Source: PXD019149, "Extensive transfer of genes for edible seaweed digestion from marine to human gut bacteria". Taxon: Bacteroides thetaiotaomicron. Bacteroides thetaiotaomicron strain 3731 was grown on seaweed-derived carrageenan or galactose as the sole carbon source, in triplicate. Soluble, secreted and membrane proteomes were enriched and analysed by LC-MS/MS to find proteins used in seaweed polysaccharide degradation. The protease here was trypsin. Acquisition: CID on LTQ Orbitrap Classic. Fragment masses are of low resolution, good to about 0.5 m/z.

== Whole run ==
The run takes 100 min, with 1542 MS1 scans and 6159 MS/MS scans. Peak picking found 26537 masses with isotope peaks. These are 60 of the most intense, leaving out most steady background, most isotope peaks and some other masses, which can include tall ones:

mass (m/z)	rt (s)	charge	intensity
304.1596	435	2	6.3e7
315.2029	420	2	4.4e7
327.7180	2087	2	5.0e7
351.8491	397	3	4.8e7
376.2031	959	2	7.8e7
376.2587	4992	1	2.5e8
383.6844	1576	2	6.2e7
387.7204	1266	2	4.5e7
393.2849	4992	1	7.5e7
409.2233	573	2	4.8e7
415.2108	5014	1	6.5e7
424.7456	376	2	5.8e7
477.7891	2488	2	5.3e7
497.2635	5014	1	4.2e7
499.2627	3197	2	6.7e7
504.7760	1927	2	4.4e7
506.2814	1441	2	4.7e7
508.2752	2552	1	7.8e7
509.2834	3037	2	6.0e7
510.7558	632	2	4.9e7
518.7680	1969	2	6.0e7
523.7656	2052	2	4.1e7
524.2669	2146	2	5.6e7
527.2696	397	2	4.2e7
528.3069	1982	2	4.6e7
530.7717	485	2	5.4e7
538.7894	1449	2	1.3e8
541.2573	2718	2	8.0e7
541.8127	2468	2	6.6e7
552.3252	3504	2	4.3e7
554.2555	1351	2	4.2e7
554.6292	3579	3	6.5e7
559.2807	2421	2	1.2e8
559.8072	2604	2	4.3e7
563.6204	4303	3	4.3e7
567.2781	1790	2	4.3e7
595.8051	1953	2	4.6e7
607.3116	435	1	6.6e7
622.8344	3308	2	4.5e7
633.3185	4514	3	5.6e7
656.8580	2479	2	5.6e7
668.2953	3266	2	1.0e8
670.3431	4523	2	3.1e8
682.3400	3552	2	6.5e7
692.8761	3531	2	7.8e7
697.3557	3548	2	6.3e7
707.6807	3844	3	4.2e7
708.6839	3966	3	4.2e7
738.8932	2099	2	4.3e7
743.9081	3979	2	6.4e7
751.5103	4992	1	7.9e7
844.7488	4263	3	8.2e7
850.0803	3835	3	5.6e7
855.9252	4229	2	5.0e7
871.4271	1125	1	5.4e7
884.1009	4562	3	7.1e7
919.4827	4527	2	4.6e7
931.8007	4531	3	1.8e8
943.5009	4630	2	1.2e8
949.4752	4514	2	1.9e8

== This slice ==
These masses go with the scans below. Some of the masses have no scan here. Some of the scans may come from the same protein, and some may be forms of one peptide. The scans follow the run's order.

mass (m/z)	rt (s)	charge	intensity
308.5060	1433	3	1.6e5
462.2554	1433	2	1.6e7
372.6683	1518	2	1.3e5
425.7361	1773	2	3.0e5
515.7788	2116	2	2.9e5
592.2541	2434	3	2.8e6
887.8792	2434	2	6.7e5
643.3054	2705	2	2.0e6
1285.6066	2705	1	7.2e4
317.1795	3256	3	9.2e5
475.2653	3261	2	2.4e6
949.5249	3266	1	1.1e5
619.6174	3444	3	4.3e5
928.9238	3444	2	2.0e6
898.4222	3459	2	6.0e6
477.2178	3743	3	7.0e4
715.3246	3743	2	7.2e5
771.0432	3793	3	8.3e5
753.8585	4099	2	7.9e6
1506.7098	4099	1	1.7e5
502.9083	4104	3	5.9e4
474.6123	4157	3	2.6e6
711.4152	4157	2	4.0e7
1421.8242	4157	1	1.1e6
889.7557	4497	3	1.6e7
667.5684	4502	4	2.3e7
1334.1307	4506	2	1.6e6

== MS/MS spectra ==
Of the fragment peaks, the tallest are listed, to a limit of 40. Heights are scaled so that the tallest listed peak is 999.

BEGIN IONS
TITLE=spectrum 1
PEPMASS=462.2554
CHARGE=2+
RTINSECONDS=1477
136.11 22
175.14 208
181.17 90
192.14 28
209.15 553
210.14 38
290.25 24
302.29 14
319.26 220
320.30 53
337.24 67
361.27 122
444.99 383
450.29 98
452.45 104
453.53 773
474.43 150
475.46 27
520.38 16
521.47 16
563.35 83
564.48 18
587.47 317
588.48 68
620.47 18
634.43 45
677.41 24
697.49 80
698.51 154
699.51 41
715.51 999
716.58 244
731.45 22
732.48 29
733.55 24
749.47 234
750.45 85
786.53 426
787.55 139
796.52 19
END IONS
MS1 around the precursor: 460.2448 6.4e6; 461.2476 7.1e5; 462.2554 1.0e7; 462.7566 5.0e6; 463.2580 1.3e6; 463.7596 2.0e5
ID: HAQLLADR [near certain, 99%]
Identified fragments:
m/z 175.14: y1
m/z 290.25: y2
m/z 361.27: y3
m/z 474.43: y4
m/z 587.47: y5
m/z 715.51: y6
m/z 786.53: y7
m/z 209.15: b2
m/z 337.24: b3
m/z 450.29: b4
m/z 563.35: b5
m/z 634.43: b6
m/z 749.47: b7
m/z 697.49: y6-H2O
m/z 698.51: y6-NH3
m/z 192.14: b2-NH3
m/z 319.26: b3-H2O
m/z 731.45: b7-H2O
m/z 732.48: b7-NH3
m/z 181.17: a2
m/z 453.53: precursor-H2O^2
m/z 475.46: y4 iso1
m/z 564.48: b5 iso1
m/z 588.48: y5 iso1
m/z 699.51: y6-NH3 iso1
m/z 716.58: y6 iso1
m/z 750.45: b7 iso1
m/z 787.55: y7 iso1

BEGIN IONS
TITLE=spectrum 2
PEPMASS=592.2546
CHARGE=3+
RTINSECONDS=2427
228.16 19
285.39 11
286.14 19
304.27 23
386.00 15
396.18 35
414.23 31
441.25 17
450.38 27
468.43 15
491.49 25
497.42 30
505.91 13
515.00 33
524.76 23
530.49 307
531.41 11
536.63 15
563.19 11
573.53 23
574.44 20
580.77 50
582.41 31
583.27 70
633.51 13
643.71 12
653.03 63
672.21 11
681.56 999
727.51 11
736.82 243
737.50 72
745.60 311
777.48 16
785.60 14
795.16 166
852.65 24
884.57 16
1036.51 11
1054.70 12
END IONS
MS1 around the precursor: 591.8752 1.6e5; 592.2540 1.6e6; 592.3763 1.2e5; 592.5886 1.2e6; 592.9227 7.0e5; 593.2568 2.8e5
ID: ADVQGEFEEHAEEER [near certain, 99%]
Identified fragments:
m/z 304.27: y2
m/z 450.38: y7^2
m/z 515.00: y8^2
m/z 653.03: y10^2
m/z 681.56: y11^2
m/z 745.60: y12^2
m/z 497.42: y12^3
m/z 795.16: y13^2
m/z 530.49: y13^3
m/z 852.65: y14^2
m/z 414.23: b4
m/z 396.18: b4-H2O
m/z 582.41: b6-H2O
m/z 583.27: b6-NH3

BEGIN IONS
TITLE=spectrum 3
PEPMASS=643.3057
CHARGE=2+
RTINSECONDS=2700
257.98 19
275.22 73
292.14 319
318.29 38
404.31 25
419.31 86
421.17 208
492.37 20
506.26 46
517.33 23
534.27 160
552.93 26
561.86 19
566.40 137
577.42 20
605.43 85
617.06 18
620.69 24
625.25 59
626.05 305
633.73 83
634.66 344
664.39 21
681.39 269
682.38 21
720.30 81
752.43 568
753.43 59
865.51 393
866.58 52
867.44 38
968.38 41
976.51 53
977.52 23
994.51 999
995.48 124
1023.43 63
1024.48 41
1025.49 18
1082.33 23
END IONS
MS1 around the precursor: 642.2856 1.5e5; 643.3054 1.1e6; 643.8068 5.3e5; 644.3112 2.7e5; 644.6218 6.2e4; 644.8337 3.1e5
ID: YQEIADFTNGK [near certain, 99%]
Identified fragments:
m/z 318.29: y3
m/z 419.31: y4
m/z 566.40: y5
m/z 681.39: y6
m/z 752.43: y7
m/z 865.51: y8
m/z 994.51: y9
m/z 292.14: b2
m/z 421.17: b3
m/z 534.27: b4
m/z 605.43: b5
m/z 720.30: b6
m/z 867.44: b7
m/z 968.38: b8
m/z 664.39: y6-NH3
m/z 976.51: y9-H2O
m/z 552.93: y10-H2O^2
m/z 275.22: b2-NH3
m/z 404.31: b3-NH3
m/z 517.33: b4-NH3
m/z 506.26: a4
m/z 634.66: precursor-H2O^2
m/z 682.38: y6 iso1
m/z 753.43: y7 iso1
m/z 866.58: y8 iso1
m/z 995.48: y9 iso1

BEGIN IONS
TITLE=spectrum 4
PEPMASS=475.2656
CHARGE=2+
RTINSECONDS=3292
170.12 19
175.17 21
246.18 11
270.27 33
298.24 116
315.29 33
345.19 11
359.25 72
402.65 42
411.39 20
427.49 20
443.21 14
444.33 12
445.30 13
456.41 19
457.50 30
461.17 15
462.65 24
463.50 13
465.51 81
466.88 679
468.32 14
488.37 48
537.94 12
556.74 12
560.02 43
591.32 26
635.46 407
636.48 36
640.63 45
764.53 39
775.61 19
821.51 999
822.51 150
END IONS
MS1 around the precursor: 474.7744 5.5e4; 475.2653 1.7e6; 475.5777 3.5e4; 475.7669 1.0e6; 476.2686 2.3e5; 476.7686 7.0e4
ID: KWFELAR [near certain, 99%]
Identified fragments:
m/z 175.17: y1
m/z 359.25: y3
m/z 488.37: y4
m/z 635.46: y5
m/z 821.51: y6
m/z 315.29: b2
m/z 591.32: b4
m/z 298.24: b2-NH3
m/z 445.30: b3-NH3
m/z 636.48: y5 iso1
m/z 822.51: y6 iso1

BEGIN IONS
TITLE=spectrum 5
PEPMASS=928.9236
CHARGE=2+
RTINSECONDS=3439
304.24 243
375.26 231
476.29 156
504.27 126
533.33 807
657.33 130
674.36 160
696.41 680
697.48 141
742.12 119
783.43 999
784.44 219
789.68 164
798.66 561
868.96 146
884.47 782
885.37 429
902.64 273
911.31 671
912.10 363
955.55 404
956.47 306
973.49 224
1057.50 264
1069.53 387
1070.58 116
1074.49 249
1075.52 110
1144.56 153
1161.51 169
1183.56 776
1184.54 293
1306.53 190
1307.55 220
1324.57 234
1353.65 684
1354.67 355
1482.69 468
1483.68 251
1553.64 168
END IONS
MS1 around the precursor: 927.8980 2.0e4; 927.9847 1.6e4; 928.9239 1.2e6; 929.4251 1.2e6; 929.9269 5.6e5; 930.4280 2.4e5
ID: NFIEGLNNATSYGGDER [near certain, 99%]
Identified fragments:
m/z 304.24: y2
m/z 476.29: y4
m/z 533.33: y5
m/z 696.41: y6
m/z 783.43: y7
m/z 884.47: y8
m/z 955.55: y9
m/z 1069.53: y10
m/z 1183.56: y11
m/z 1353.65: y13
m/z 1482.69: y14
m/z 742.12: y14^2
m/z 798.66: y15^2
m/z 375.26: b3
m/z 504.27: b4
m/z 674.36: b6
m/z 902.64: b8
m/z 973.49: b9
m/z 1074.49: b10
m/z 1161.51: b11
m/z 1324.57: b12
m/z 1553.64: b15
m/z 789.68: y15-H2O^2
m/z 657.33: b6-NH3
m/z 1057.50: b10-NH3
m/z 1144.56: b11-NH3
m/z 697.48: y6 iso1
m/z 784.44: y7 iso1
m/z 885.37: y8 iso1
m/z 956.47: y9 iso1
m/z 1070.58: y10 iso1
m/z 1075.52: b10 iso1
m/z 1184.54: y11 iso1
m/z 1354.67: y13 iso1
m/z 1483.68: y14 iso1

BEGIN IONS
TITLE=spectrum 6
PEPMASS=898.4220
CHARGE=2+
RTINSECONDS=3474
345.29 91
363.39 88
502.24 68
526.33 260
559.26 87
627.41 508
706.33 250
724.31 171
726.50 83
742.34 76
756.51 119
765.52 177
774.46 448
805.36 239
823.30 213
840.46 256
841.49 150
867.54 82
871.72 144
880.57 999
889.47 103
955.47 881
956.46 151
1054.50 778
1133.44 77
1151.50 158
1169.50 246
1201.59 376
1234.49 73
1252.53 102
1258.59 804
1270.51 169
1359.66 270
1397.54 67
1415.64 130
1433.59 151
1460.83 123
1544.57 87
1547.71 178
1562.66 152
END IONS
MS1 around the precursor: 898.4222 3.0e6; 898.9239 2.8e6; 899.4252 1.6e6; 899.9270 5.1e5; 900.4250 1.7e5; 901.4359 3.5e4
ID: TFSTTGFVDNVTYESK [near certain, 99%]
Identified fragments:
m/z 526.33: y4
m/z 627.41: y5
m/z 726.50: y6
m/z 840.46: y7
m/z 955.47: y8
m/z 1054.50: y9
m/z 1201.59: y10
m/z 1258.59: y11
m/z 1359.66: y12
m/z 1460.83: y13
m/z 1547.71: y14
m/z 774.46: y14^2
m/z 742.34: b7
m/z 956.46: b9
m/z 1169.50: b11
m/z 1270.51: b12
m/z 1433.59: b13
m/z 1562.66: b14
m/z 765.52: y14-H2O^2
m/z 724.31: b7-H2O
m/z 1151.50: b11-H2O
m/z 1252.53: b12-H2O
m/z 1415.64: b13-H2O
m/z 823.30: y7-NH3 or b8-H2O
m/z 889.47: precursor-H2O^2

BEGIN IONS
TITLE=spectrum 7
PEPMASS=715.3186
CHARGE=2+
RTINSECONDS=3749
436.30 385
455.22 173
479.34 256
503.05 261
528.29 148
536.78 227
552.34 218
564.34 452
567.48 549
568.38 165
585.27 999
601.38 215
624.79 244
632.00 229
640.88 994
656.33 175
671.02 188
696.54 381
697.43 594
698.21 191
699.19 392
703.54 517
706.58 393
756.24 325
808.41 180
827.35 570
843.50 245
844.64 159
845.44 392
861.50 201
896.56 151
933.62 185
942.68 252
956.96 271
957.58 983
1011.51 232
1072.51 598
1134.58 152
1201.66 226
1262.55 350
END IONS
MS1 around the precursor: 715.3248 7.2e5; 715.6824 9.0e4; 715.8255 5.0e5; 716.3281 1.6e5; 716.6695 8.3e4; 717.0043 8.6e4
ID: EVEDPFGAGHLQM [very likely, 90%]
Identified fragments:
m/z 528.29: y4
m/z 585.27: y5
m/z 656.33: y6
m/z 957.58: y9
m/z 479.34: y9^2
m/z 1072.51: y10
m/z 536.78: y10^2
m/z 1201.66: y11
m/z 601.38: y11^2
m/z 845.44: b8
m/z 640.88: b12^2
m/z 455.22: b4-H2O
m/z 552.34: b5-H2O
m/z 756.24: b7-H2O
m/z 827.35: b8-H2O
m/z 1134.58: b11-H2O
m/z 1262.55: b12-H2O
m/z 1011.51: a10
m/z 706.58: precursor-H2O^2

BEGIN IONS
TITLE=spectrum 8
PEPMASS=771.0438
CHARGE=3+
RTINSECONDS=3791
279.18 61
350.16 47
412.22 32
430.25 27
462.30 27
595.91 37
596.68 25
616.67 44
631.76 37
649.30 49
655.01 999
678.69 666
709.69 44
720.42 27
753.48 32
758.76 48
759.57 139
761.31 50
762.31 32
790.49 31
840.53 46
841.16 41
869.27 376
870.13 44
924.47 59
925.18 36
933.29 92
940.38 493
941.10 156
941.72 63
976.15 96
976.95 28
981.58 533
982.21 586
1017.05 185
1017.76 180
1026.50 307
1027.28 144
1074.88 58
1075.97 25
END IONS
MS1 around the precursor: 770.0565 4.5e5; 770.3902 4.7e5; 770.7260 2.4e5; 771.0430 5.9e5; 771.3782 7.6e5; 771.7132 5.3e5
ID: YDAPQGFDSVSLLKDNVASER [near certain, 99%]
Identified fragments:
m/z 462.30: y4
m/z 790.49: y7
m/z 709.69: y13^2
m/z 840.53: y15^2
m/z 869.27: y16^2
m/z 933.29: y17^2
m/z 655.01: y18^3
m/z 1017.05: y19^2
m/z 678.69: y19^3
m/z 1074.88: y20^2
m/z 279.18: b2
m/z 350.16: b3
m/z 981.58: y18^2 or b9

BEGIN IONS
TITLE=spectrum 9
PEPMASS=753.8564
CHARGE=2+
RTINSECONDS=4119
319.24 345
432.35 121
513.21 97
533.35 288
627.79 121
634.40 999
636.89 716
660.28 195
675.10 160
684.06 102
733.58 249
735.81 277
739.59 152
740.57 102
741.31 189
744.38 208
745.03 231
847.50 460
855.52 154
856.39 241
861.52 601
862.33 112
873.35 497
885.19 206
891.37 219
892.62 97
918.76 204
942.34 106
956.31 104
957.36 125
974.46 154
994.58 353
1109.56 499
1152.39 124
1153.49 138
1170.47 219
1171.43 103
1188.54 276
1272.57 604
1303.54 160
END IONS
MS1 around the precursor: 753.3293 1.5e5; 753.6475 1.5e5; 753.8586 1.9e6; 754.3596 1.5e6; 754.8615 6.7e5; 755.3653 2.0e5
ID: SFYDFNVTTIDGK [near certain, 99%]
Identified fragments:
m/z 319.24: y3
m/z 432.35: y4
m/z 533.35: y5
m/z 634.40: y6
m/z 733.58: y7
m/z 847.50: y8
m/z 994.58: y9
m/z 1109.56: y10
m/z 1272.57: y11
m/z 636.89: y11^2
m/z 513.21: b4
m/z 660.28: b5
m/z 873.35: b7
m/z 974.46: b8
m/z 1188.54: b10
m/z 1303.54: b11
m/z 627.79: y11-H2O^2
m/z 856.39: b7-NH3
m/z 957.36: b8-NH3
m/z 745.03: precursor-H2O^2

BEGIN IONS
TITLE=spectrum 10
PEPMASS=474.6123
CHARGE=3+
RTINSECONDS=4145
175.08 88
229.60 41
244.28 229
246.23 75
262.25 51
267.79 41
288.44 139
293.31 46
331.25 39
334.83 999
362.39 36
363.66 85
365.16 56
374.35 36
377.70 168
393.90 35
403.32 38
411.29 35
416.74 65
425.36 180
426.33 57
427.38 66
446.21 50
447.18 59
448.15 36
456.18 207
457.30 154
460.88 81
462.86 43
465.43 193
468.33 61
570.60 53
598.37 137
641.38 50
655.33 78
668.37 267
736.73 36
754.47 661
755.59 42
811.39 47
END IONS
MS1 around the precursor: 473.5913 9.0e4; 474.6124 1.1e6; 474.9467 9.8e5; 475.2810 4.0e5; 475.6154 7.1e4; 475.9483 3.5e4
ID: IIELEGVPVLDPK [very likely, 90%]
Identified fragments:
m/z 244.28: y2
m/z 668.37: y6
m/z 334.83: y6^2
m/z 655.33: b6
m/z 754.47: b7
m/z 377.70: b7^2
m/z 598.37: b5 or y11^2
m/z 755.59: b7 iso1

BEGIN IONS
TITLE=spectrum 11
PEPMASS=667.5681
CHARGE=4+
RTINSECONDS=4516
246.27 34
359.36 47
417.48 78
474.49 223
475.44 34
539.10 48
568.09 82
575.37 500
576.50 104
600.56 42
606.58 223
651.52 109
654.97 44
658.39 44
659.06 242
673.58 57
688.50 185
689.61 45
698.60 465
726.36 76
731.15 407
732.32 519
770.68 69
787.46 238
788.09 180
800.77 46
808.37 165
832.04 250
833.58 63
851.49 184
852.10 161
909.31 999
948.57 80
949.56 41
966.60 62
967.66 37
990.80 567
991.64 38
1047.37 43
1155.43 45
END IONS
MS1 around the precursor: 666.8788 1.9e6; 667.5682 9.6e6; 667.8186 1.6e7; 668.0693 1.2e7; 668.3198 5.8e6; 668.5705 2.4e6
ID: HILAEEEEHEQDLQDYLTDIAR [near certain, 99%]
Identified fragments:
m/z 246.27: y2
m/z 359.36: y3
m/z 474.49: y4
m/z 575.37: y5
m/z 688.50: y6
m/z 966.60: y8
m/z 659.06: y16^3
m/z 673.58: b11^2
m/z 731.15: b12^2
m/z 787.46: b13^2
m/z 568.09: b14^3
m/z 909.31: b15^2
m/z 606.58: b15^3
m/z 990.80: b16^2
m/z 698.60: b17^3
m/z 732.32: b18^3
m/z 808.37: b20^3
m/z 832.04: b21^3
m/z 833.58: y7-H2O
m/z 948.57: y8-H2O
m/z 851.49: y7 or b14^2
m/z 475.44: y4 iso1
m/z 576.50: y5 iso1
m/z 689.61: y6 iso1
m/z 967.66: y8 iso1

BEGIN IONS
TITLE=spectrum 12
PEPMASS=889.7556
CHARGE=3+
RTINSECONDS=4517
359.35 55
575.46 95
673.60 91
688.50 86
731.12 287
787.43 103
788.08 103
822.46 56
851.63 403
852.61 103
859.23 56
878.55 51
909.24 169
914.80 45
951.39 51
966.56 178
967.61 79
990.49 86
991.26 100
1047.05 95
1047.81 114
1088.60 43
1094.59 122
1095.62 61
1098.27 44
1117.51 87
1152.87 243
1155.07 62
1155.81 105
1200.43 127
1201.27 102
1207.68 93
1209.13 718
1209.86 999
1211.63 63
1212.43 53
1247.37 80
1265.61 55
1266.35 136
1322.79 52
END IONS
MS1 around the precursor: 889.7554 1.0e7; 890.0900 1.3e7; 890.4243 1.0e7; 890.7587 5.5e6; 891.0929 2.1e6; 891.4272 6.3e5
The same neutral mass as scan 11, in a different charge state and at about the same time. Recurring here: scan 11's b12^2, b13^2, b15^2, b16^2, y3, y5, y6 and y8.
ID: HILAEEEEHEQDLQDYLTDIAR [near certain, 99%]
Identified fragments:
m/z 359.35: y3
m/z 575.46: y5
m/z 688.50: y6
m/z 966.56: y8
m/z 1094.59: y9
m/z 1207.68: y10
m/z 1322.79: y11
m/z 859.23: y14^2
m/z 1152.87: y19^2
m/z 1209.13: y20^2
m/z 1265.61: y21^2
m/z 822.46: b7
m/z 951.39: b8
m/z 1088.60: b9
m/z 673.60: b11^2
m/z 731.12: b12^2
m/z 787.43: b13^2
m/z 909.24: b15^2
m/z 990.49: b16^2
m/z 1047.05: b17^2
m/z 1155.07: b19^2
m/z 1211.63: b20^2
m/z 1247.37: b21^2
m/z 851.63: b14^2 or y7
m/z 967.61: y8 iso1
m/z 1095.62: y9 iso1

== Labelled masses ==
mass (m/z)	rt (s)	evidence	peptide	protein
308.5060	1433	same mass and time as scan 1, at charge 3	HAQLLADR	Ferritin (A0A0P0EWR5)
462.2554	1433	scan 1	HAQLLADR	Ferritin (A0A0P0EWR5)
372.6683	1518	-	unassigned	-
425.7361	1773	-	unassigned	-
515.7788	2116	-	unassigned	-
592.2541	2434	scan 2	ADVQGEFEEHAEEER	Ferritin (A0A0P0EWR5)
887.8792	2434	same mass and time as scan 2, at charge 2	ADVQGEFEEHAEEER	Ferritin (A0A0P0EWR5)
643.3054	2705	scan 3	YQEIADFTNGK	Ferritin (A0A0P0EWR5)
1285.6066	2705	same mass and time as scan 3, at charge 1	YQEIADFTNGK	Ferritin (A0A0P0EWR5)
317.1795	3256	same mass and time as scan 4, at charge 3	KWFELAR	Ferritin (A0A0P0EWR5)
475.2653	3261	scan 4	KWFELAR	Ferritin (A0A0P0EWR5)
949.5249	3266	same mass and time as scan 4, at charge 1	KWFELAR	Ferritin (A0A0P0EWR5)
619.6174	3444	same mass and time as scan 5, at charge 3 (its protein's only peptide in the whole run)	NFIEGLNNATSYGGDER	DUF4847 domain-containing protein (A0A412G813) (rests on one peptide)
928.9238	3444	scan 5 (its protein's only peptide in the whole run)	NFIEGLNNATSYGGDER	DUF4847 domain-containing protein (A0A412G813) (rests on one peptide)
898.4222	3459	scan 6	TFSTTGFVDNVTYESK	Lipid-binding hydrolase (A0A943HNS1)
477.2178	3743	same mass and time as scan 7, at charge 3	EVEDPFGAGHLQM	Lipid-binding hydrolase (A0A943HNS1)
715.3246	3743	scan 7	EVEDPFGAGHLQM	Lipid-binding hydrolase (A0A943HNS1)
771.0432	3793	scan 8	YDAPQGFDSVSLLKDNVASER	Ferritin (A0A0P0EWR5)
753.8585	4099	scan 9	SFYDFNVTTIDGK	Glutathione peroxidase (A0A679HFA0)
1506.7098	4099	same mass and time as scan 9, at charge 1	SFYDFNVTTIDGK	Glutathione peroxidase (A0A679HFA0)
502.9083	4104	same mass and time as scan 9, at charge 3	SFYDFNVTTIDGK	Glutathione peroxidase (A0A679HFA0)
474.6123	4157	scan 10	IIELEGVPVLDPK	Ferritin (A0A0P0EWR5)
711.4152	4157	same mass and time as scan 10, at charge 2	IIELEGVPVLDPK	Ferritin (A0A0P0EWR5)
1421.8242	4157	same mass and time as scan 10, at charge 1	IIELEGVPVLDPK	Ferritin (A0A0P0EWR5)
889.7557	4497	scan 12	HILAEEEEHEQDLQDYLTDIAR	Ferritin (A0A0P0EWR5)
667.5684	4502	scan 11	HILAEEEEHEQDLQDYLTDIAR	Ferritin (A0A0P0EWR5)
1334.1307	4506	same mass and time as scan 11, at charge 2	HILAEEEEHEQDLQDYLTDIAR	Ferritin (A0A0P0EWR5)

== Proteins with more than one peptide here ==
- Scans 1, 2, 3, 4, 8, 10, 11 and 12: 7 peptides of Ferritin (BatF92_03190, A0A0P0EWR5). These scans cover residues 49-63, 65-92, 95-115, 121-131 and 141-162 of its 170 residues.
- Scans 6 and 7: 2 peptides of Lipid-binding hydrolase (KHY35_06315, A0A943HNS1). These scans cover residues 49-61 and 97-112 of its 166 residues.